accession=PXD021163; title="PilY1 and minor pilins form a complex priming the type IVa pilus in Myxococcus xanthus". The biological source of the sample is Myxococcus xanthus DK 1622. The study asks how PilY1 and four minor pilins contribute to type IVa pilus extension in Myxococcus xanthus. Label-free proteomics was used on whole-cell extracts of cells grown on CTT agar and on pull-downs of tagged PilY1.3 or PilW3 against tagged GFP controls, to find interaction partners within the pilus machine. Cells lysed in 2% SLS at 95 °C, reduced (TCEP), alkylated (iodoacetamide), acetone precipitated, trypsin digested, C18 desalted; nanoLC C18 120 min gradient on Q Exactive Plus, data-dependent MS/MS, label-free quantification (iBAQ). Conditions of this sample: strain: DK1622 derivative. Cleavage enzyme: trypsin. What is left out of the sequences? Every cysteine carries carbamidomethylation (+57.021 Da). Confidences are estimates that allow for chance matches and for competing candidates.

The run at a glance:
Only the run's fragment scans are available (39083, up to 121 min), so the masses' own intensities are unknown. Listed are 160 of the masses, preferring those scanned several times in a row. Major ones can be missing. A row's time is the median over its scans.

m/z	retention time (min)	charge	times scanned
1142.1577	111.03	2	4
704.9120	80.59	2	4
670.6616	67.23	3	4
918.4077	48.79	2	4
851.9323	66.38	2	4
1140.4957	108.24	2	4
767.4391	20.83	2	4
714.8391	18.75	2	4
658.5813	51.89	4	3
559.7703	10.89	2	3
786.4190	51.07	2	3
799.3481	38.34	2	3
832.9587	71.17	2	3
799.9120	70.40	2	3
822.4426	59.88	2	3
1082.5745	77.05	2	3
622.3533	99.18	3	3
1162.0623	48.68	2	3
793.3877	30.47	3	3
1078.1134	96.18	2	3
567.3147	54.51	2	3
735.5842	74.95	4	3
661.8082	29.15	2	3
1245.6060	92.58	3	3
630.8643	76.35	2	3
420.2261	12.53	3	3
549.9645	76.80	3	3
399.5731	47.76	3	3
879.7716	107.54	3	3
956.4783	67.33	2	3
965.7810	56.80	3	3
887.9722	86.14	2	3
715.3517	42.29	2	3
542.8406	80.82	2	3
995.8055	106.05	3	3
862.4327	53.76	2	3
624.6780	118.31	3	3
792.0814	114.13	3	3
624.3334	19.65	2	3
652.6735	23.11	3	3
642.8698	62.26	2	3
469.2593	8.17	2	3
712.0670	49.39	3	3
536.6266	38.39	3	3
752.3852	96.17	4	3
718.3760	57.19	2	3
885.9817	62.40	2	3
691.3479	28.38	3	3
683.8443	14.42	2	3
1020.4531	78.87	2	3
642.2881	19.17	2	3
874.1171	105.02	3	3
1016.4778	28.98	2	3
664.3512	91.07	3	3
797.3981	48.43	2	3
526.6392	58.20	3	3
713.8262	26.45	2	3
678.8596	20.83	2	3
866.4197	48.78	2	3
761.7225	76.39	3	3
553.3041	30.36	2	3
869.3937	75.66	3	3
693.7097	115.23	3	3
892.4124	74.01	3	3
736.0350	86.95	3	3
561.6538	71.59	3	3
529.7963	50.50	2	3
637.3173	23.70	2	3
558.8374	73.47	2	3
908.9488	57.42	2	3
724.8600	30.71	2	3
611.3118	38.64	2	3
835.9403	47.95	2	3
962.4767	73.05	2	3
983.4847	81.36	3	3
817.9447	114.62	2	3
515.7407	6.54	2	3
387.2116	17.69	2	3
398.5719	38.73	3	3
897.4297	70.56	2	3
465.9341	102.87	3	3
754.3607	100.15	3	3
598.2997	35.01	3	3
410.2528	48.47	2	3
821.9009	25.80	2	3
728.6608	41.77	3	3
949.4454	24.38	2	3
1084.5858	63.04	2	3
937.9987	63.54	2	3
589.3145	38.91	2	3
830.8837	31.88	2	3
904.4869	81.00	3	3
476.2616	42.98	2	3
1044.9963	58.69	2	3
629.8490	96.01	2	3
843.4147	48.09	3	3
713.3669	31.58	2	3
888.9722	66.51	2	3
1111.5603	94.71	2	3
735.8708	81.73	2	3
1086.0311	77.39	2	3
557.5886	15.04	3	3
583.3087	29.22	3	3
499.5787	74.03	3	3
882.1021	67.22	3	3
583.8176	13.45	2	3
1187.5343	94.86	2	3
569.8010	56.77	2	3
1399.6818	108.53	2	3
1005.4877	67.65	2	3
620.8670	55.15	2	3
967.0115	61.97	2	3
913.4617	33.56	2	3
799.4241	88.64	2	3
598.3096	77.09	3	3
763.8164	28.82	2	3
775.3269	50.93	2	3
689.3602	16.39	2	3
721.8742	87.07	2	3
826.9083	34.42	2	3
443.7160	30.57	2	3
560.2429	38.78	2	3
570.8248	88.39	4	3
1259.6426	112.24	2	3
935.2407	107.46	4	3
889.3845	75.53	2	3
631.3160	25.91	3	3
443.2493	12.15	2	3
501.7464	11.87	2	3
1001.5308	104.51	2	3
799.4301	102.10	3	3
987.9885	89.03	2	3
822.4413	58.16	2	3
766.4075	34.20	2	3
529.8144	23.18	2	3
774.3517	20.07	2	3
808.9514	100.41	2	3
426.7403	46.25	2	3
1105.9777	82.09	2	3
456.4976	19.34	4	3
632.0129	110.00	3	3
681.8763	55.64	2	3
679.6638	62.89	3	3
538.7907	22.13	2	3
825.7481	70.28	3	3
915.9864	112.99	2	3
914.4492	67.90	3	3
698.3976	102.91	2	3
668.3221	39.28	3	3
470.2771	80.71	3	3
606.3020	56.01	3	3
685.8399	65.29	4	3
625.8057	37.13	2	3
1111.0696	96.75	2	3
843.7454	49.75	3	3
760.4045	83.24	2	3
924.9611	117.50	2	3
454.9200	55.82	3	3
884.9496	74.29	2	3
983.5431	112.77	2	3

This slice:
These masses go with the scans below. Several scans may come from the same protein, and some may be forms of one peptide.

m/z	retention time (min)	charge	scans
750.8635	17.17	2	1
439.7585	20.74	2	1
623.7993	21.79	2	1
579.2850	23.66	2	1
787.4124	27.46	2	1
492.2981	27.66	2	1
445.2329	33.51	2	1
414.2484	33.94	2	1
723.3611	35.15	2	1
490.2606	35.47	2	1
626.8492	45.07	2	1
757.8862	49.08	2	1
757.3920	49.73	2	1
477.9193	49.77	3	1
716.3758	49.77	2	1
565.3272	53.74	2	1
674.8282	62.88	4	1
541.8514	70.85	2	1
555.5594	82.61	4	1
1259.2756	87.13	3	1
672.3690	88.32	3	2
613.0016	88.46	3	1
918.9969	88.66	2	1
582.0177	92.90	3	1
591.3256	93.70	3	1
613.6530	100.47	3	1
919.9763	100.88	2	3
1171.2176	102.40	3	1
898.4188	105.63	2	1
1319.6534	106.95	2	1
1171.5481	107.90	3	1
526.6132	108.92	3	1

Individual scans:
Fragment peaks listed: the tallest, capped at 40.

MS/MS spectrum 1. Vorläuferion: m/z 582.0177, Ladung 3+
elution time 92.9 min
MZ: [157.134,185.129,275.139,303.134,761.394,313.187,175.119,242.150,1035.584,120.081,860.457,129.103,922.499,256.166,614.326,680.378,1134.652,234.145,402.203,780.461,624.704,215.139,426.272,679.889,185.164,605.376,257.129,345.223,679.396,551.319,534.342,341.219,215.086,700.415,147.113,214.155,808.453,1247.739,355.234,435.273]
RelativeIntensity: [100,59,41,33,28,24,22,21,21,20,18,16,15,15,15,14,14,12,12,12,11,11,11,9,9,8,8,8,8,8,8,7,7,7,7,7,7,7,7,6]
Peaks accounted for: 120.081 imm. F, 129.103 y1-H2O, 147.113 y1, 157.134 a2, 185.129 b2, 214.155 internal IQ-CO, 234.145 y2, 242.150 internal IQ, 256.166 b3, 313.187 internal AIQ, 341.219 internal QLV, 355.234 internal IQL, 426.272 internal LAIQ, 551.319 y5, 679.396 y12-H2O²⁺, 679.889 y12-NH3²⁺, 780.461 y14²⁺, 808.453 y7, 922.499 y8, 1035.584 y9, 1134.652 y10, 1247.739 y11
Assignment: ALAIQLVINKEFGLSK
Confidence: very strong
Runners-up: nothing close
Protein: Fused isobutyryl-CoA mutase (icmF, Q1DA41)

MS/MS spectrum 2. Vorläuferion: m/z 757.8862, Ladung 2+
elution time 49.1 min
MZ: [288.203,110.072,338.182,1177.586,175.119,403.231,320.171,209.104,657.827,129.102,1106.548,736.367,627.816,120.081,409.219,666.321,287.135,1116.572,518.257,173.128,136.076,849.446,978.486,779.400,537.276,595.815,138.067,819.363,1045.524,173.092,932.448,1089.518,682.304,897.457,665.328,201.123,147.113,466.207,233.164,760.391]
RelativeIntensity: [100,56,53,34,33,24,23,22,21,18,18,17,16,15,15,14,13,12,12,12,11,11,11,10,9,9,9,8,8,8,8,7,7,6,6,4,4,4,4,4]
Peaks accounted for: 110.072 imm. H, 120.081 imm. F, 173.128 a2, 175.119 y1, 201.123 b2, 209.104 internal HA, 288.203 y2, 320.171 b3-H2O, 338.182 b3, 403.231 y3, 409.219 b4, 466.207 internal HAQE, 518.257 y4, 537.276 b5, 657.827 y11²⁺, 665.328 y5, 666.321 b6, 736.367 y6, 779.400 b7, 849.446 y7, 978.486 y8, 1089.518 y9-NH3, 1106.548 y9, 1177.586 y10
Assignment: SLHAQEIAFN(+0.98)DIR
Confidence: very strong
Runners-up: nothing close
Protein: Fused isobutyryl-CoA mutase (icmF, Q1DA41)

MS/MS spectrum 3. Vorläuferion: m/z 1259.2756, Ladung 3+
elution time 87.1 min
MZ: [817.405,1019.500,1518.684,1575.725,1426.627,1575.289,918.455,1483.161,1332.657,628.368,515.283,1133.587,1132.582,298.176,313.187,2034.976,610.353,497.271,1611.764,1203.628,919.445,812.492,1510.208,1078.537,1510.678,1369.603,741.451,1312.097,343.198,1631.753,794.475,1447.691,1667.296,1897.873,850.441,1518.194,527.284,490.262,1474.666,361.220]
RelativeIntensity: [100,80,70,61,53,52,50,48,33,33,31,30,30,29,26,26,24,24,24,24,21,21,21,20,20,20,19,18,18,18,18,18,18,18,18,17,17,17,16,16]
Peaks accounted for: 298.176 b3-H2O, 313.187 internal LQA, 343.198 internal TLQ, 361.220 y3, 490.262 y4, 497.271 b5-H2O, 515.283 b5, 610.353 b6-H2O, 628.368 b6, 741.451 b7, 794.475 b8-H2O, 812.492 b8, 817.405 y7, 918.455 y8, 1019.500 y9, 1132.582 y10, 1133.587 y10+i, 1203.628 y11, 1332.657 y12, 1447.691 y13, 1518.194 y27²⁺
Assignment: TTLQALLALNDNCNSLHTNAYDEAITTPTEESVR
Confidence: strong
Runners-up: nothing close
Protein: Fused isobutyryl-CoA mutase (icmF, Q1DA41)

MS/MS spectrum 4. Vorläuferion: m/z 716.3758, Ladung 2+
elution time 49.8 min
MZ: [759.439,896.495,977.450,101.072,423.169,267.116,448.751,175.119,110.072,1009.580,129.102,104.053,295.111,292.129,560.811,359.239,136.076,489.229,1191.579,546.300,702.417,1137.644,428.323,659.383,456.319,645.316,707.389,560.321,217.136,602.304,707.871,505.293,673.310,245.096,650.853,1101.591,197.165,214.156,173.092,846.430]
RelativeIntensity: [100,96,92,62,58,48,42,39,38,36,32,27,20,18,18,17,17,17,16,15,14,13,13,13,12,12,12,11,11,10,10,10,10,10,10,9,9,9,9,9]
Peaks accounted for: 101.072 imm. Q, 104.053 imm. M, 110.072 imm. H, 136.076 imm. Y, 175.119 y1, 267.116 a2, 292.129 internal YQ, 295.111 b2, 359.239 y3, 423.169 b3, 448.751 y8²⁺, 505.293 y9²⁺, 560.321 y10-H2O²⁺, 560.811 y10-NH3²⁺, 645.316 a5, 650.853 y11²⁺, 673.310 b5, 702.417 y6, 759.439 y7, 896.495 y8, 1009.580 y9, 1137.644 y10
Assignment: MYQLHGTIEALR
Confidence: very strong
Runners-up: nothing close
Protein: Fused isobutyryl-CoA mutase (icmF, Q1DA41)

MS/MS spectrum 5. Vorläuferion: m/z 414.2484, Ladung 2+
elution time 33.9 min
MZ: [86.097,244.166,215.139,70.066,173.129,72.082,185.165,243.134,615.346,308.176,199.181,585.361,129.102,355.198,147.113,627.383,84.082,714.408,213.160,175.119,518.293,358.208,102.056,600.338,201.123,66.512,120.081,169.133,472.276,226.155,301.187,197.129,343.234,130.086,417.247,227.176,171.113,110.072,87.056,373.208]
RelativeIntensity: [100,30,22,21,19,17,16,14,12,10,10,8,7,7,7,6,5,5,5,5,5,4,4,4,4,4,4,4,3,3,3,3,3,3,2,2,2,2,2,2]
Peaks accounted for: 70.066 imm. P, 72.082 imm. V, 84.082 imm. K-NH3, 86.097 imm. L/I, 102.056 imm. E, 129.102 y1-H2O, 130.086 y1-NH3, 147.113 y1, 185.165 internal IV-CO, 213.160 internal IV, 215.139 a2, 226.155 y2-H2O, 243.134 b2, 244.166 y2, 355.198 y3-H2O, 373.208 y3, 472.276 y4, 585.361 y5, 714.408 y6
Assignment: LEIVEPK
Confidence: very strong
Runners-up: nothing close
Protein: Fused isobutyryl-CoA mutase (icmF, Q1DA41)

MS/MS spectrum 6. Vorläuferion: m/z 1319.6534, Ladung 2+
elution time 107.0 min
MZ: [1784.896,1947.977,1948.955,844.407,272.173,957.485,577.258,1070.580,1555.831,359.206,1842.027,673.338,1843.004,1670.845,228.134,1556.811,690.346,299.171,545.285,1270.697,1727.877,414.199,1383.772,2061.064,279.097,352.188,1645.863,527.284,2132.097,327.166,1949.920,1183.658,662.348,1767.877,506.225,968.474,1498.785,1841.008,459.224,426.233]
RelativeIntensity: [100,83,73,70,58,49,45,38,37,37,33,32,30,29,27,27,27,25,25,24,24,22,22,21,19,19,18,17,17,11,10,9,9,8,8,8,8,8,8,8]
Peaks accounted for: none made
Assignment: not identified

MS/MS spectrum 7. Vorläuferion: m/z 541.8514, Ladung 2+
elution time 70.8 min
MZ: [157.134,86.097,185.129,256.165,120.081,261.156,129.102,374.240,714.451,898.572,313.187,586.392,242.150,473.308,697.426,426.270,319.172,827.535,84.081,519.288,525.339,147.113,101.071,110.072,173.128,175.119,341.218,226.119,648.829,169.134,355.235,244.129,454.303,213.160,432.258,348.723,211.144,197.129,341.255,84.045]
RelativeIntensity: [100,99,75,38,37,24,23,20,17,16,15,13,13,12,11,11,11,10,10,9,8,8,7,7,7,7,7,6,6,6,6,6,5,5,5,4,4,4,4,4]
Compared with scan 1, the neutral mass is about 661.34 Da lighter. Shared peaks include scan 1's b2, b3 and y1. Moved by the same mass: that scan's y8 to 261.156 (y2 here), y9 to 374.240 (y3 here), y10 to 473.308 (y4 here), y11 to 586.392 (y5 here).
Peaks accounted for: 84.045 imm. Q-NH3, 84.081 imm. K-NH3, 86.097 imm. L/I, 101.071 imm. Q, 129.102 y1-H2O, 147.113 y1, 157.134 a2, 185.129 b2, 213.160 internal LV, 242.150 internal IQ, 244.129 y2-NH3, 256.165 b3, 261.156 y2, 313.187 internal AIQ, 341.218 internal QLV, 355.235 internal IQL, 374.240 y3, 426.270 internal LAIQ, 454.303 internal IQLV, 473.308 y4, 586.392 y5, 697.426 y6-NH3, 714.451 y6, 827.535 y7, 898.572 y8
Assignment: ALAIQLVINK
Confidence: very strong
Runners-up: nothing close
Protein: Fused isobutyryl-CoA mutase (icmF, Q1DA41)

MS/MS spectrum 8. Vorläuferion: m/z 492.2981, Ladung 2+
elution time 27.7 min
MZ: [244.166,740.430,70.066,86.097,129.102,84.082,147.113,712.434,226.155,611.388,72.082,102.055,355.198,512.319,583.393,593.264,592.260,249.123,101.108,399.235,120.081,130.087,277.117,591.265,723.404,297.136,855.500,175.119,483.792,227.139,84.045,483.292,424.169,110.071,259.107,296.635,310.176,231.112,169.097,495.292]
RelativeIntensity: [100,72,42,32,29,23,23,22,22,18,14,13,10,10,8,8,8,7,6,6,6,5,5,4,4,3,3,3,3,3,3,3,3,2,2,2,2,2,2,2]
Relative to scan 5, the neutral mass is about 156.10 Da heavier. The peaks in common include scan 5's y1 and y2. Moved by the same mass: scan 5's b2 to 399.235 (b3 here).
Peaks accounted for: 70.066 imm. P, 72.082 imm. V, 84.045 imm. E-H2O, 84.082 imm. K-NH3, 86.097 imm. L/I, 101.108 imm. K, 102.055 imm. E, 129.102 y1-H2O, 130.087 y1-NH3, 147.113 y1, 226.155 y2-H2O, 227.139 y2-NH3, 244.166 y2, 355.198 y3-H2O, 399.235 b3, 483.292 precursor-H2O²⁺, 483.792 precursor-H2O²⁺+i, 495.292 b4-NH3, 512.319 b4, 583.393 a5, 611.388 b5, 712.434 a6, 723.404 b6-NH3, 740.430 b6
Assignment: RLEIVEPK
Confidence: very strong
Runners-up: nothing close
Protein: Fused isobutyryl-CoA mutase (icmF, Q1DA41)

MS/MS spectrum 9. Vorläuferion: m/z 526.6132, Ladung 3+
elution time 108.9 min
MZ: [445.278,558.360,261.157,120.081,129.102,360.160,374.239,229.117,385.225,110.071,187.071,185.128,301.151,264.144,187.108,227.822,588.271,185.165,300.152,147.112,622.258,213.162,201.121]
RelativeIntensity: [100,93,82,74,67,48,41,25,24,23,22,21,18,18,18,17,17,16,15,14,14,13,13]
Peaks accounted for: 120.081 imm. F, 129.102 y1-H2O, 147.112 y1, 185.128 internal IA, 187.071 internal AD, 201.121 a2, 229.117 b2, 261.157 y2, 360.160 b3, 374.239 y3, 445.278 y4, 558.360 y5, 588.271 b5
Assignment: IDMLDFADVIAINK
Confidence: very strong
Runners-up: nothing close
Protein: Fused isobutyryl-CoA mutase (icmF, Q1DA41)

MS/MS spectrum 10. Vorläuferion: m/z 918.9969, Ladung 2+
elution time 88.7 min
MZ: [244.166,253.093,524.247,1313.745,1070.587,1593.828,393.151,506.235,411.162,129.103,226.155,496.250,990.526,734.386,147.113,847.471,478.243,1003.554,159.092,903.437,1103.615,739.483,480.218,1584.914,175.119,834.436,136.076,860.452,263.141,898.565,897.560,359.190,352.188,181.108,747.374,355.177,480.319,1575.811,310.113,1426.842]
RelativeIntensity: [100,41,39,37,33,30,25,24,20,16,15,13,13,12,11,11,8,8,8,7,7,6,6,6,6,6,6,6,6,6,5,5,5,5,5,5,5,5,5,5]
Peaks accounted for: 129.103 y1-H2O, 147.113 y1, 226.155 y2-H2O, 244.166 y2, 253.093 b2, 310.113 b3, 359.190 y3, 393.151 b4-H2O, 411.162 b4, 480.319 internal PIIGV, 496.250 a5, 506.235 b5-H2O, 524.247 b5, 734.386 b7, 834.436 y7, 847.471 b8, 990.526 y9, 1003.554 b10, 1103.615 y10, 1313.745 y12, 1426.842 y13, 1575.811 b15-H2O, 1584.914 y15, 1593.828 b15
Assignment: HDGTLPIIGVNTFLDPK
Confidence: very strong
Runners-up: nothing close
Protein: Fused isobutyryl-CoA mutase (icmF, Q1DA41)

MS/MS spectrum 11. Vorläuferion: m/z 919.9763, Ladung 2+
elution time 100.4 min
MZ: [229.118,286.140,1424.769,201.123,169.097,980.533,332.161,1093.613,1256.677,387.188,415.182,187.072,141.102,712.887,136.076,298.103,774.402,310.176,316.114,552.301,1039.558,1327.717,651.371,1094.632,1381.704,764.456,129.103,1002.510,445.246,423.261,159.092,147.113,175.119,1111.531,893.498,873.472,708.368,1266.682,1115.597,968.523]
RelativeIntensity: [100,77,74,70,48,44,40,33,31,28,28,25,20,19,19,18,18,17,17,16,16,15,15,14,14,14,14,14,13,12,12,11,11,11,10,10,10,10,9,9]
Peaks accounted for: 129.103 y1-H2O, 136.076 imm. Y, 141.102 internal PA-CO, 147.113 y1, 169.097 internal PA, 187.072 internal EG, 201.123 a2, 229.118 b2, 286.140 b3, 298.103 internal EGE-H2O, 310.176 y2, 316.114 internal EGE, 332.161 internal PAY, 387.188 a4, 415.182 b4, 423.261 y3, 445.246 internal PAYL, 552.301 y4, 651.371 y5, 712.887 y12²⁺, 764.456 y6, 893.498 y7, 980.533 y8, 1093.613 y9, 1256.677 y10, 1327.717 y11, 1424.769 y12
Assignment: VEGEPAYLSELVELYK
Confidence: very strong
Runners-up: nothing close
Protein: Fused isobutyryl-CoA mutase (icmF, Q1DA41)

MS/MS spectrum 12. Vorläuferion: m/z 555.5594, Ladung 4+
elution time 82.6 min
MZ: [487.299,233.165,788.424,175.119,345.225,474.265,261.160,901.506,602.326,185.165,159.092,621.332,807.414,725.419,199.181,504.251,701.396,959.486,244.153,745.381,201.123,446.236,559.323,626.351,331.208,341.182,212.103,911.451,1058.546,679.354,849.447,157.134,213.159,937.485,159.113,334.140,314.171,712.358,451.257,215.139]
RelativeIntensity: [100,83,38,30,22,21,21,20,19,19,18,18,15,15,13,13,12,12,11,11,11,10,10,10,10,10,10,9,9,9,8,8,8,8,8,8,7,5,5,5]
Peaks accounted for: 175.119 y1, 185.165 internal VL-CO, 201.123 internal LS, 213.159 internal VL, 215.139 internal TL, 233.165 a2, 244.153 y4²⁺, 261.160 b2, 334.140 internal ADF, 341.182 internal PDK, 451.257 y8²⁺, 487.299 y4, 602.326 y5, 626.351 internal PDKTLA, 701.396 y6, 788.424 y7, 901.506 y8
Assignment: FLADFPDKTLAVLSVDPSKR
Confidence: strong
Runners-up: nothing close
Protein: Fused isobutyryl-CoA mutase (icmF, Q1DA41)

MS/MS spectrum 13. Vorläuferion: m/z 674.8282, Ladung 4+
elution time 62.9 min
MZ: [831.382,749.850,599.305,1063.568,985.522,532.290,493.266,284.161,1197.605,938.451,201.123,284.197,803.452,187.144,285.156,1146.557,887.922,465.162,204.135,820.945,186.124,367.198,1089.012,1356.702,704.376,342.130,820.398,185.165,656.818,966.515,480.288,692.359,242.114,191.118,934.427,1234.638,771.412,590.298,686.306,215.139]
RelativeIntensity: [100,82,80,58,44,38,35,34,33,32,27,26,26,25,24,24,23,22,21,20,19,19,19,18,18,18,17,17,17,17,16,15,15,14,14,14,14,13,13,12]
Peaks accounted for: 186.124 y2-H2O, 187.144 internal TL-CO, 201.123 b2, 204.135 y2, 215.139 internal TL, 284.161 b3-H2O, 342.130 internal EDP, 367.198 y3, 465.162 internal YGED, 493.266 y8²⁺, 590.298 y10-H2O²⁺, 599.305 y10²⁺, 656.818 y11²⁺, 692.359 y6, 749.850 y13²⁺, 831.382 y14²⁺, 887.922 y15²⁺, 938.451 y16²⁺, 985.522 y8, 1089.012 y19²⁺, 1197.605 y10
Assignment: LSTAFDSVTLYGEDPDHRPDIYGK
Confidence: very strong
Runners-up: nothing close
Protein: Fused isobutyryl-CoA mutase (icmF, Q1DA41)

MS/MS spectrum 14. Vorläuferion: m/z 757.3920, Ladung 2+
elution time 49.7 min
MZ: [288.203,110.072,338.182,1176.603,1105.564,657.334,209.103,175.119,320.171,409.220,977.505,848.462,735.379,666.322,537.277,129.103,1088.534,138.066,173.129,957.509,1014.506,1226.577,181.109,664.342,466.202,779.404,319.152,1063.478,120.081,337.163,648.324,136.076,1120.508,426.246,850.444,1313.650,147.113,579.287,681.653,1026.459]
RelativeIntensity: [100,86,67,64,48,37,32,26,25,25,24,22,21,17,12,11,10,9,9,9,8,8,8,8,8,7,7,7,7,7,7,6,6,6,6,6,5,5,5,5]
Relative to scan 2, the neutral mass is about 0.99 Da lighter. Recurring here: scan 2's b3, b4, b5, b6, b7, y1 and y2. Moved by the same mass: scan 2's y5 to 664.342, y6 to 735.379, y7 to 848.462, y8 to 977.505, y9 to 1105.564.
Peaks accounted for: 110.072 imm. H, 120.081 imm. F, 173.129 a2, 175.119 y1, 181.109 internal HA-CO, 209.103 internal HA, 288.203 y2, 320.171 b3-H2O, 337.163 internal HAQ, 338.182 b3, 409.220 b4, 466.202 internal HAQE, 537.277 b5, 648.324 y11-H2O²⁺, 657.334 y11²⁺, 664.342 y5, 666.322 b6, 735.379 y6, 779.404 b7, 848.462 y7, 850.444 b8, 977.505 y8, 1088.534 y9-NH3, 1105.564 y9, 1176.603 y10, 1226.577 b11, 1313.650 y11
Assignment: SLHAQEIAFNDIR
Confidence: very strong
Runners-up: nothing close
Protein: Fused isobutyryl-CoA mutase (icmF, Q1DA41)

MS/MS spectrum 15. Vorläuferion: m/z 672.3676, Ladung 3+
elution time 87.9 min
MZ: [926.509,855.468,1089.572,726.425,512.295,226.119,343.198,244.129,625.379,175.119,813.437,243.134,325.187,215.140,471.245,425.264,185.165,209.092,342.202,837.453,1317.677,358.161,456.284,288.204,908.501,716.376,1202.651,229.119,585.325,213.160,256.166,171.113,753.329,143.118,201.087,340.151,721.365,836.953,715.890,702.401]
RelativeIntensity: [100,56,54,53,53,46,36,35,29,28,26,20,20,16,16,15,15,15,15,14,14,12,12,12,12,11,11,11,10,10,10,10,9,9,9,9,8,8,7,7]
Peaks accounted for: 175.119 y1, 185.165 internal VI-CO, 201.087 internal AE, 213.160 internal VI, 215.140 internal TL, 226.119 b2-H2O, 229.119 internal LD, 243.134 internal IE, 244.129 b2, 288.204 y2, 325.187 b3-H2O, 340.151 internal ELD-H2O, 342.202 internal VIE, 343.198 b3, 358.161 internal ELD, 425.264 y3, 456.284 b4, 471.245 internal IELD, 512.295 y4, 585.325 b5, 625.379 y5, 715.890 y12²⁺, 726.425 y6, 813.437 b7, 836.953 y14²⁺, 837.453 y7-H2O, 855.468 y7, 908.501 b8-H2O, 1202.651 y10, 1317.677 y11
Assignment: DKVIELDLYAETLSHLR
Confidence: very strong
Runners-up: nothing close
Protein: Fused isobutyryl-CoA mutase (icmF, Q1DA41)

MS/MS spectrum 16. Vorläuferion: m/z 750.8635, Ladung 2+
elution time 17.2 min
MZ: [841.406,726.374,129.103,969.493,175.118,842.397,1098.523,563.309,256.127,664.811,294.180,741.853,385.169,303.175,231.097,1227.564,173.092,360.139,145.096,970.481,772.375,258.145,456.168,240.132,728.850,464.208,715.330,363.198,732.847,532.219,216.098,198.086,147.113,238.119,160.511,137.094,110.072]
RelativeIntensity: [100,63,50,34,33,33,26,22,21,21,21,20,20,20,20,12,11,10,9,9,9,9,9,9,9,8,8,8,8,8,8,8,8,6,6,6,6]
Peaks accounted for: 145.096 a2, 173.092 b2, 175.118 y1, 231.097 internal TE, 240.132 internal EK-H2O, 256.127 b3-H2O, 258.145 internal EK, 360.139 internal TEE, 363.198 y3, 385.169 b4-H2O, 532.219 b5, 563.309 y5, 664.811 y11²⁺, 715.330 y12²⁺, 726.374 y6, 741.853 precursor-H2O²⁺, 841.406 y7, 969.493 y8, 1098.523 y9, 1227.564 y10
Assignment: ATTEEKN(+0.98)YSITSR
Confidence: very strong
Runners-up: nothing close
Protein: Fused isobutyryl-CoA mutase (icmF, Q1DA41)

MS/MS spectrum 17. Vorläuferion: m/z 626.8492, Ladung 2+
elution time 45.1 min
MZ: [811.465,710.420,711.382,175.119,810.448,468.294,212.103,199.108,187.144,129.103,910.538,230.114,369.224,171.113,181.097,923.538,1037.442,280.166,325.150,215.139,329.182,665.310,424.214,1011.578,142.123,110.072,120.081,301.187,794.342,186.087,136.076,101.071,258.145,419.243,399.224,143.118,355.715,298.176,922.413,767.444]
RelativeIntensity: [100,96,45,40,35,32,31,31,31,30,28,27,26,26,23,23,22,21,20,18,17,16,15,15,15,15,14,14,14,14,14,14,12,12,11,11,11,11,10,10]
Peaks accounted for: 175.119 y1, 280.166 internal PTV-H2O, 298.176 internal PTV, 325.150 b4-H2O, 355.715 y6²⁺, 399.224 internal PTVT, 424.214 b5-H2O, 710.420 y6, 811.465 y7, 910.538 y8, 1011.578 y9
Assignment: GSPTVTPPEVIR
Confidence: strong
Runners-up: nothing close
Protein: Fused isobutyryl-CoA mutase (icmF, Q1DA41)

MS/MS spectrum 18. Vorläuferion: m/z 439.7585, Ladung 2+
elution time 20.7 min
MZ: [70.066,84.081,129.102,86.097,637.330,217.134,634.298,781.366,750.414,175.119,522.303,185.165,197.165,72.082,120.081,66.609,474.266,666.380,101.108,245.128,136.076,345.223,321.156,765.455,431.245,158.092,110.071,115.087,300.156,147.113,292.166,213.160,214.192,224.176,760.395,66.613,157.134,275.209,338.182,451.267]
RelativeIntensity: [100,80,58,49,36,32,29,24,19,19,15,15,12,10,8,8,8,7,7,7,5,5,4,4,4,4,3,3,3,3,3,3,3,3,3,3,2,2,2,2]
Peaks accounted for: 84.081 imm. K-NH3, 86.097 imm. L/I, 101.108 a1, 136.076 imm. Y, 158.092 y1-NH3, 175.119 y1, 214.192 a2, 224.176 b2-H2O, 300.156 internal IDA, 321.156 y2-NH3, 338.182 y2, 431.245 precursor-NH3²⁺, 451.267 y3, 522.303 y4, 637.330 y5, 750.414 y6
Assignment: KIDALYR
Confidence: very strong
Runners-up: nothing close
Protein: Fused isobutyryl-CoA mutase (icmF, Q1DA41)

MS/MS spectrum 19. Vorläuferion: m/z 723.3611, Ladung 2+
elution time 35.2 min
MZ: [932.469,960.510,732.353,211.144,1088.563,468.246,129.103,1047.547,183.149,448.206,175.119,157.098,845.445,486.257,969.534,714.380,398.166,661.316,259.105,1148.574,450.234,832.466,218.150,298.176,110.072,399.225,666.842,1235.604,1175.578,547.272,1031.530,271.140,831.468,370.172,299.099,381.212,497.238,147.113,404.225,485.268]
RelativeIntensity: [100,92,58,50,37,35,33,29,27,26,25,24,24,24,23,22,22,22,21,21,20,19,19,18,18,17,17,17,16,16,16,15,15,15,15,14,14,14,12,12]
Peaks accounted for: 129.103 a2, 147.113 y1, 157.098 b2, 218.150 y2, 259.105 internal GNS, 271.140 b3, 398.166 b5-NH3, 448.206 y4, 497.238 b6-NH3, 547.272 y5, 661.316 y6, 714.380 b8, 732.353 y7, 845.445 y8, 932.469 y9, 1031.530 y10, 1088.563 y11, 1175.578 y12
Assignment: VGNSGVSIANVDDAK
Confidence: strong
Runners-up: nothing close
Protein: Fused isobutyryl-CoA mutase (icmF, Q1DA41)

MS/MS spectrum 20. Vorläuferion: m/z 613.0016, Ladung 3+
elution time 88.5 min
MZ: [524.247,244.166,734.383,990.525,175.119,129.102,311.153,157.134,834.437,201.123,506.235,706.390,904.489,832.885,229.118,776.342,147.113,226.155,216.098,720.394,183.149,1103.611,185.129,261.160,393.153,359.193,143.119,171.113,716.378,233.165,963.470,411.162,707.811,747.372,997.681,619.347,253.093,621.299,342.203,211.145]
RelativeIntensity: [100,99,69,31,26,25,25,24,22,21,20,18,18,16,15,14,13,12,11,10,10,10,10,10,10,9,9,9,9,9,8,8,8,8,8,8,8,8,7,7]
The same neutral mass as scan 10, in a different charge state and at about the same time. Recurring here: scan 10's b5, b7, y1, y2, y3, y7, y9 and y10.
Peaks accounted for: 129.102 y1-H2O, 143.119 internal IG-CO, 147.113 y1, 171.113 internal IG, 183.149 internal LP-CO, 201.123 internal LD-CO, 211.145 internal LP, 216.098 internal NT, 226.155 y2-H2O, 229.118 internal LD, 233.165 internal FL-CO, 244.166 y2, 253.093 b2, 261.160 internal FL, 311.153 b6²⁺, 359.193 y3, 393.153 b4-H2O, 411.162 b4, 506.235 b5-H2O, 524.247 b5, 619.347 y5, 621.299 b6, 706.390 a7, 716.378 b7-H2O, 720.394 y6, 734.383 b7, 834.437 y7, 904.489 b9, 990.525 y9, 1103.611 y10
Assignment: HDGTLPIIGVNTFLDPK
Confidence: very strong
Runners-up: nothing close
Protein: Fused isobutyryl-CoA mutase (icmF, Q1DA41)

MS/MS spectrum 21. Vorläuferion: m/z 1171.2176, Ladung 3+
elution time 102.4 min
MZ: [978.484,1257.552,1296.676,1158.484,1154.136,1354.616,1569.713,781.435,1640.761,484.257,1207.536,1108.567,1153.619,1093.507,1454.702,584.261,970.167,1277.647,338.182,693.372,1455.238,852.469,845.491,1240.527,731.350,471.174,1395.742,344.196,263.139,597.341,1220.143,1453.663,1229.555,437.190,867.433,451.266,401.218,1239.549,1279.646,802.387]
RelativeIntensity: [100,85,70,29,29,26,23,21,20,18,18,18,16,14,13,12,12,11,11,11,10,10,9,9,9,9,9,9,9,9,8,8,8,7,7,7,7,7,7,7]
Peaks accounted for: 338.182 y2, 344.196 internal PVF, 401.218 internal PVFG, 437.190 b4, 451.266 y3, 584.261 b5, 693.372 y5, 978.484 y8, 1093.507 y9, 1158.484 b11, 1207.536 y10, 1229.555 a12, 1239.549 b12-H2O, 1240.527 b12-NH3, 1257.552 b12, 1354.616 b13, 1453.663 b14, 1569.713 y13, 1640.761 y14
Assignment: NHNAFTTADDAVPVFGTIASQFNDPGMNQLYR
Confidence: strong
Runners-up: nothing close
Protein: Fused isobutyryl-CoA mutase (icmF, Q1DA41)

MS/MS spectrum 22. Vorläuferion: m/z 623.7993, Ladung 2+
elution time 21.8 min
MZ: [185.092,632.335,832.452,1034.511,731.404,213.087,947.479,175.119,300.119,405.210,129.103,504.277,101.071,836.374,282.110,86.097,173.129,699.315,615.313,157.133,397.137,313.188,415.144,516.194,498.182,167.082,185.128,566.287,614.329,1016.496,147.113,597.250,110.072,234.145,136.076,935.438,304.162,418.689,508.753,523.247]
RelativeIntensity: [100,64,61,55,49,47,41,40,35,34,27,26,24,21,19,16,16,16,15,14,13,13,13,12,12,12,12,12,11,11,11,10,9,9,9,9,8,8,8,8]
Peaks accounted for: 101.071 imm. Q, 175.119 y1, 185.092 a2, 213.087 b2, 282.110 b3-H2O, 300.119 b3, 304.162 y2, 397.137 b4-H2O, 405.210 y3, 415.144 b4, 498.182 b5-H2O, 504.277 y4, 508.753 y9-H2O²⁺, 516.194 b5, 566.287 y10²⁺, 597.250 b6-H2O, 614.329 y5-H2O, 615.313 y5-NH3, 632.335 y5, 731.404 y6, 832.452 y7, 947.479 y8, 1016.496 y9-H2O, 1034.511 y9
Assignment: DPSDTVQVTER
Confidence: very strong
Runners-up: nothing close
Protein: Fused isobutyryl-CoA mutase (icmF, Q1DA41)
Probably co-isolated: ALQVHGGMGYSK (2+, m/z 624.31): 147.113 y1, 185.128 b2, 234.145 y2, 313.188 b3, 699.315 y7, 836.374 y8, 935.438 y9

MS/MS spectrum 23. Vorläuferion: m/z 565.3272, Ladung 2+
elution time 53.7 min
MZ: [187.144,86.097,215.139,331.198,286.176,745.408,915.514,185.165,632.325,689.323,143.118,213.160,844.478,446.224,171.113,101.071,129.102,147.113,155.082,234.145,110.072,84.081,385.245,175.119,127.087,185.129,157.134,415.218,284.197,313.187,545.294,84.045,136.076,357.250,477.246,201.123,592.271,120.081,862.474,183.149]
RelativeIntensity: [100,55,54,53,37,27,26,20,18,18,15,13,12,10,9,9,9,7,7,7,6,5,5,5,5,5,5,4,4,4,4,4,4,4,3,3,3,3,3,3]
Peaks accounted for: 84.081 imm. K-NH3, 86.097 imm. L/I, 129.102 y1-H2O, 143.118 internal AV-CO, 147.113 y1, 157.134 internal LA-CO, 171.113 internal AV, 185.129 internal LA, 185.165 internal VL-CO, 187.144 a2, 201.123 internal LS, 213.160 internal VL, 215.139 b2, 234.145 y2, 284.197 internal LAV, 286.176 b3, 313.187 y3-H2O, 331.198 y3, 357.250 a4, 385.245 b4, 415.218 internal LSVD, 446.224 y4, 545.294 y5, 632.325 y6, 745.408 y7, 844.478 y8, 915.514 y9
Assignment: TLAVLSVDPSK
Confidence: very strong
Runners-up: nothing close
Protein: Fused isobutyryl-CoA mutase (icmF, Q1DA41)

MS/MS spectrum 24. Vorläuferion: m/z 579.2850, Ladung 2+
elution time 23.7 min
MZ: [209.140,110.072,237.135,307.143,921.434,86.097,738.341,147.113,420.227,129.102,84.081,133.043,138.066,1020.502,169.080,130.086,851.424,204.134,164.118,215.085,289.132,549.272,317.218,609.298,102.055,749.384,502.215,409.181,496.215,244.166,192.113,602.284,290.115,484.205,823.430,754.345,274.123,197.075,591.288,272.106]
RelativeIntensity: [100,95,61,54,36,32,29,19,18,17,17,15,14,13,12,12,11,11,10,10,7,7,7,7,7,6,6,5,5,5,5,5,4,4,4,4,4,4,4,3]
Peaks accounted for: 84.081 imm. K-NH3, 86.097 imm. L/I, 102.055 imm. E, 110.072 imm. H, 129.102 y1-H2O, 130.086 y1-NH3, 133.043 imm. C(cam), 147.113 y1, 209.140 a2, 237.135 b2, 274.123 internal IC, 289.132 y2-H2O, 290.115 y2-NH3, 307.143 y2, 409.181 b4, 420.227 y3, 496.215 b5, 549.272 y4, 591.288 b6-H2O, 609.298 b6, 738.341 b7, 749.384 y6, 823.430 a8, 851.424 b8, 921.434 y8, 1020.502 y9
Assignment: HVGDSIEICK
Confidence: very strong
Runners-up: nothing close
Protein: Fused isobutyryl-CoA mutase (icmF, Q1DA41)

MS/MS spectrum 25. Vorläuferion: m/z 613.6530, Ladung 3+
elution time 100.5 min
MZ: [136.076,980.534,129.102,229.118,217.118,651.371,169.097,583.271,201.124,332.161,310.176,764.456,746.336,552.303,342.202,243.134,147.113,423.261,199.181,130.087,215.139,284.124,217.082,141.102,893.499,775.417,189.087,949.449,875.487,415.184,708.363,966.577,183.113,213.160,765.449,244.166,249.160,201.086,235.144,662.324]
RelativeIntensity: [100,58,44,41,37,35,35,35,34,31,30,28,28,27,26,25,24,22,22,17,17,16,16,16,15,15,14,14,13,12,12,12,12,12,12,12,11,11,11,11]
Same neutral mass as scan 11, at another charge and at about the same time. Shared peaks include that scan's y1, y2, y3, y4, y5, y6, y7 and y8.
Peaks accounted for: 129.102 y1-H2O, 130.087 y1-NH3, 136.076 imm. Y, 141.102 internal PA-CO, 147.113 y1, 169.097 internal PA, 189.087 internal SE-CO, 201.124 a2, 213.160 internal LV, 215.139 internal EL-CO, 217.082 internal SE, 229.118 b2, 243.134 internal EL, 284.124 internal GEP, 310.176 y2, 332.161 internal PAY, 342.202 internal ELV, 415.184 b4, 423.261 y3, 552.303 y4, 583.271 b6, 651.371 y5, 746.336 b7, 764.456 y6, 875.487 y7-H2O, 893.499 y7, 980.534 y8
Assignment: VEGEPAYLSELVELYK
Confidence: very strong
Runners-up: nothing close
Protein: Fused isobutyryl-CoA mutase (icmF, Q1DA41)

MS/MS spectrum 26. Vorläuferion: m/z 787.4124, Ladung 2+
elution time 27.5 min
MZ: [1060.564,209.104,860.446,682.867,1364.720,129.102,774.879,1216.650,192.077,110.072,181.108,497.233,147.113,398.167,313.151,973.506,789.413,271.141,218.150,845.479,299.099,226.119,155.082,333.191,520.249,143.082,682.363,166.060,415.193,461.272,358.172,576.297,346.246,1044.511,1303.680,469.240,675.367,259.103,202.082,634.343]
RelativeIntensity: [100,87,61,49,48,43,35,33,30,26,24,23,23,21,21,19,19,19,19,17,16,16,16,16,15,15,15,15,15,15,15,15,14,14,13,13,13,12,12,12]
Against scan 19, this peptide measures about 128.10 Da heavier. Recurring here: scan 19's b3 and y1. Shifted by that mass: scan 19's y2 to 346.246 (y3 here), y4 to 576.297 (y5 here), y5 to 675.367 (y6 here), y6 to 789.413 (y7 here), y7 to 860.446 (y8 here).
Peaks accounted for: 129.102 a2, 147.113 y1, 202.082 internal NS, 259.103 internal GNS, 271.141 b3, 346.246 y3, 358.172 b4, 398.167 b5-NH3, 415.193 b5, 461.272 y4, 497.233 b6-NH3, 576.297 y5, 675.367 y6, 789.413 y7, 860.446 y8, 1060.564 y10, 1216.650 y12, 1303.680 y13
Assignment: VGNSGVSIANVDDAKK
Confidence: very strong
Runners-up: nothing close
Protein: Fused isobutyryl-CoA mutase (icmF, Q1DA41)

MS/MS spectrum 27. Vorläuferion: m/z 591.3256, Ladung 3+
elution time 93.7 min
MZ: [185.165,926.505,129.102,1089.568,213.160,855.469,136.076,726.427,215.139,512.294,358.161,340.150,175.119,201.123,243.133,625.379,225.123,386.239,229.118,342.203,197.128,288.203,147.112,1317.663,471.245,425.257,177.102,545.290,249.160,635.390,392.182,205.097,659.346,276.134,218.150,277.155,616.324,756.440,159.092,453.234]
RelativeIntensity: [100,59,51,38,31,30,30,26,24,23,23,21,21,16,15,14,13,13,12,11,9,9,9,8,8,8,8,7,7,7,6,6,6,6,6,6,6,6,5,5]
Against scan 15, this peptide measures about 243.13 Da lighter. The peaks in common include scan 15's y1, y2, y4, y5, y6 and y7. Shifted by that mass: scan 15's b4 to 213.160 (b2 here), b5 to 342.203 (b3 here).
Peaks accounted for: 136.076 imm. Y, 175.119 y1, 185.165 a2, 197.128 internal TL-H2O, 201.123 internal LS, 213.160 b2, 215.139 internal TL, 225.123 internal IE-H2O, 229.118 internal LD, 243.133 internal IE, 249.160 internal LY-CO, 277.155 internal LY, 288.203 y2, 340.150 internal ELD-H2O, 342.203 b3, 358.161 internal ELD, 392.182 internal DLY, 471.245 internal IELD, 512.294 y4, 545.290 y9²⁺, 625.379 y5, 659.346 y11²⁺, 726.427 y6, 855.469 y7, 926.505 y8, 1089.568 y9
Assignment: VIELDLYAETLSHLR
Confidence: very strong
Runners-up: nothing close
Protein: Fused isobutyryl-CoA mutase (icmF, Q1DA41)

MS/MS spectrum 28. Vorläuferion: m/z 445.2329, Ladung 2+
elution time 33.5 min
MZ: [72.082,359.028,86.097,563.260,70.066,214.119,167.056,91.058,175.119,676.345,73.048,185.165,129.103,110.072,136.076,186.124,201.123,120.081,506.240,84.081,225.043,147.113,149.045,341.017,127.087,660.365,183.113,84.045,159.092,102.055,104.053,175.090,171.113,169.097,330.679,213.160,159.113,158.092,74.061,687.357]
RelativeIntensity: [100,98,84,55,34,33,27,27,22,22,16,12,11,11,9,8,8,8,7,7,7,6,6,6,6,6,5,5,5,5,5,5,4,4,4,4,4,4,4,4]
Peaks accounted for: 72.082 imm. V, 84.045 imm. E-H2O, 86.097 imm. L/I, 102.055 imm. E, 104.053 imm. M, 158.092 y1-NH3, 171.113 internal LG, 175.119 y1, 185.165 internal VL-CO, 186.124 a3, 213.160 internal VL, 214.119 b3, 506.240 y4, 563.260 y5, 676.345 y6
Assignment: GGVLGAMER
Confidence: very strong
Runners-up: nothing close
Protein: Fused isobutyryl-CoA mutase (icmF, Q1DA41)

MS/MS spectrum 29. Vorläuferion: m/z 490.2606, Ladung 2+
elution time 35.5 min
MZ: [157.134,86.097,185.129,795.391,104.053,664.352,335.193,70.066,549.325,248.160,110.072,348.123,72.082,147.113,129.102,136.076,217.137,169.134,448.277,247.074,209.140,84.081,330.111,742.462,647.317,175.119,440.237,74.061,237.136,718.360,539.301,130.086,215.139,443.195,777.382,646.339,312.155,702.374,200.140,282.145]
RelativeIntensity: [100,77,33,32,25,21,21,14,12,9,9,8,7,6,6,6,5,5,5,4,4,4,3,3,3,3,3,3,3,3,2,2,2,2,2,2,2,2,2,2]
Peaks accounted for: 74.061 imm. T, 84.081 imm. K-NH3, 86.097 imm. L/I, 104.053 imm. M, 129.102 y1-H2O, 130.086 y1-NH3, 147.113 y1, 157.134 a2, 185.129 b2, 215.139 internal TI, 247.074 internal MD, 248.160 y2, 330.111 internal MDT-H2O, 335.193 y3, 348.123 internal MDT, 448.277 y4, 549.325 y5, 646.339 y6-H2O, 664.352 y6, 777.382 y7-H2O, 795.391 y7
Assignment: ALMDTISTK
Confidence: very strong
Runners-up: nothing close
Protein: Fused isobutyryl-CoA mutase (icmF, Q1DA41)

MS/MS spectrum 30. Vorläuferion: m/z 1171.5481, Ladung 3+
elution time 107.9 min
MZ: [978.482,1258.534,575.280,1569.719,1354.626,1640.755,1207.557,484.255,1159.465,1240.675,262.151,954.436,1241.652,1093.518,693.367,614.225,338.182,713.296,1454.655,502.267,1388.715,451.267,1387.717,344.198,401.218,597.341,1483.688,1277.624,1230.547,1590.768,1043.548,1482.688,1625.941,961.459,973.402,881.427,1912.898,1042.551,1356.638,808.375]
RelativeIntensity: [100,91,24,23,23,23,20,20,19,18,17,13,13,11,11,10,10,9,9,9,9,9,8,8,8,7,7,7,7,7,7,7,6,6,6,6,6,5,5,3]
Against scan 21, this peptide measures about 0.99 Da heavier. Shared peaks include scan 21's y2, y3, y5, y8, y9, y10, y13 and y14. Shifted by that mass: scan 21's b11 to 1159.465, b12 to 1258.534, b14 to 1454.655.
Peaks accounted for: 338.182 y2, 344.198 internal PVF, 401.218 internal PVFG, 451.267 y3, 502.267 internal PVFGT, 693.367 y5, 881.427 y7, 961.459 y8-NH3, 973.402 b9, 978.482 y8, 1093.518 y9, 1159.465 b11, 1207.557 y10, 1230.547 a12, 1258.534 b12, 1354.626 y11, 1454.655 b14, 1482.688 y12, 1483.688 y12+i, 1569.719 y13, 1640.755 y14
Assignment: N(+0.98)HNAFTTADDAVPVFGTIASQFNDPGMNQLYR
Confidence: weak
Runners-up: NHN(+0.98)AFTTADDAVPVFGTIASQFNDPGMNQLYR (very weak)
Protein: Fused isobutyryl-CoA mutase (icmF, Q1DA41)

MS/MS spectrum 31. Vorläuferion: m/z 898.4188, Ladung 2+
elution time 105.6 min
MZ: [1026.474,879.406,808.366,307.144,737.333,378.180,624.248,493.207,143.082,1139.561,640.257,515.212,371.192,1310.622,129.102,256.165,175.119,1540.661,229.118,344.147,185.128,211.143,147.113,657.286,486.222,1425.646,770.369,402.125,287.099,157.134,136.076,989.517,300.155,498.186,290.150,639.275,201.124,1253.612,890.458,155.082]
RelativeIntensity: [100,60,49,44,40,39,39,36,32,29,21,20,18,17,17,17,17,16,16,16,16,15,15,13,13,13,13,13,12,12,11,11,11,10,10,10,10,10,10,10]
Peaks accounted for: 129.102 y1-H2O, 143.082 b2, 147.113 y1, 157.134 internal AL-CO, 185.128 internal AL, 201.124 internal LD-CO, 229.118 internal LD, 256.165 b3, 287.099 internal N(+0.98)GN, 290.150 internal FAA, 300.155 internal ALD, 307.144 y2, 344.147 internal LDN(+0.98), 371.192 b4, 378.180 y3, 402.125 internal DN(+0.98)GN, 486.222 b5, 493.207 y4, 624.248 y5, 639.275 b7-H2O, 640.257 b7-NH3, 657.286 b7, 737.333 y6, 770.369 b8, 808.366 y7, 879.406 y8, 1026.474 y9, 1139.561 y10, 1253.612 y11, 1310.622 y12, 1425.646 y13, 1540.661 y14
Assignment: AALDN(+0.98)GNIFAALMDACK
Confidence: very strong
Runners-up: nothing close
Protein: Fused isobutyryl-CoA mutase (icmF, Q1DA41)

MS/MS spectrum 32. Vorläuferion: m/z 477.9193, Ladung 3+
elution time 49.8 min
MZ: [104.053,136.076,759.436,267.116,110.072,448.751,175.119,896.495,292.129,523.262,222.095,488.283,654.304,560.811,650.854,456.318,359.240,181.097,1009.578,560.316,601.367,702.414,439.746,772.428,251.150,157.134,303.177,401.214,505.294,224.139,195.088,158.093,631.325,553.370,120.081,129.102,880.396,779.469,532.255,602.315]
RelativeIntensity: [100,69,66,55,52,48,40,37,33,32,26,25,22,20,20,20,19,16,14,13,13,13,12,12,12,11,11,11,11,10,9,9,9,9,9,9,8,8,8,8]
Same neutral mass as scan 4, in a different charge state and at about the same time. The peaks in common include scan 4's y3, y6, y7, y8, y8²⁺, y9, y9²⁺ and y11²⁺.
Peaks accounted for: 104.053 imm. M, 110.072 imm. H, 136.076 imm. Y, 158.093 y1-NH3, 175.119 y1, 195.088 internal HG, 251.150 internal LH, 267.116 a2, 292.129 internal YQ, 359.240 y3, 439.746 y8-H2O²⁺, 448.751 y8²⁺, 488.283 y4, 505.294 y9²⁺, 560.316 y10-H2O²⁺, 560.811 y10-NH3²⁺, 601.367 y5, 650.854 y11²⁺, 702.414 y6, 759.436 y7, 896.495 y8, 1009.578 y9
Assignment: MYQLHGTIEALR
Confidence: very strong
Runners-up: nothing close
Protein: Fused isobutyryl-CoA mutase (icmF, Q1DA41)
Probably co-isolated: KLTIPPEMGYGAR (3+, m/z 478.26): 303.177 y3, 456.318 b4, 523.262 y5, 553.370 b5, 654.304 y6, 779.469 b7, 880.396 y8

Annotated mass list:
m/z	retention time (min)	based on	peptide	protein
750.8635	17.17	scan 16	ATTEEKN(+0.98)YSITSR	icmF
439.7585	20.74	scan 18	KIDALYR	icmF
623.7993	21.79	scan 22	DPSDTVQVTER	icmF
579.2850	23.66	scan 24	HVGDSIEICK	icmF
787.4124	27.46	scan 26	VGNSGVSIANVDDAKK	icmF
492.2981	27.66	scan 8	RLEIVEPK	icmF
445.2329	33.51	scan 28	GGVLGAMER	icmF
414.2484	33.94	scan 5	LEIVEPK	icmF
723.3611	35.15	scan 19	VGNSGVSIANVDDAK	icmF
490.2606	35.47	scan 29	ALMDTISTK	icmF
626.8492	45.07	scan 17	GSPTVTPPEVIR	icmF
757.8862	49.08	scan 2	SLHAQEIAFN(+0.98)DIR	icmF
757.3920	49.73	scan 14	SLHAQEIAFNDIR	icmF
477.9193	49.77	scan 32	MYQLHGTIEALR	icmF
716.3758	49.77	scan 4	MYQLHGTIEALR	icmF
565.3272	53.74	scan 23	TLAVLSVDPSK	icmF
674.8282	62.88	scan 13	LSTAFDSVTLYGEDPDHRPDIYGK	icmF
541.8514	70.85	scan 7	ALAIQLVINK	icmF
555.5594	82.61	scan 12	FLADFPDKTLAVLSVDPSKR	icmF
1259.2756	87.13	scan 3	TTLQALLALNDNCNSLHTNAYDEAITTPTEESVR	icmF
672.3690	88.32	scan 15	DKVIELDLYAETLSHLR	icmF
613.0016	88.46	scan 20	HDGTLPIIGVNTFLDPK	icmF
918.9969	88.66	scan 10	HDGTLPIIGVNTFLDPK	icmF
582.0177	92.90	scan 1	ALAIQLVINKEFGLSK	icmF
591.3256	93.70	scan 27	VIELDLYAETLSHLR	icmF
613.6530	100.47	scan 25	VEGEPAYLSELVELYK	icmF
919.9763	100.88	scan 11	VEGEPAYLSELVELYK	icmF
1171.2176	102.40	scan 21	NHNAFTTADDAVPVFGTIASQFNDPGMNQLYR	icmF
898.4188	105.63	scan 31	AALDN(+0.98)GNIFAALMDACK	icmF
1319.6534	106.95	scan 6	unknown	-
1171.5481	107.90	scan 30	N(+0.98)HNAFTTADDAVPVFGTIASQFNDPGMNQLYR (site uncertain)	icmF
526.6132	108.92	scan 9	IDMLDFADVIAINK	icmF

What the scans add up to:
- Scans 1, 2, 3, 4, 5, 7, 8, 9, 10, 11, 12, 13, 14, 15, 16, 17, 18, 19, 20, 21, 22, 23, 24, 25, 26, 27, 28, 29, 30, 31 and 32: 26 peptides of Fused isobutyryl-CoA mutase (icmF, Q1DA41). These scans cover residues 227-246, 284-293, 338-351, 371-411, 465-476, 483-517, 552-568, 641-680, 734-740, 932-978, 980-995, 1028-1036, 1055-1096 and 1117-1133 of its 1155 residues.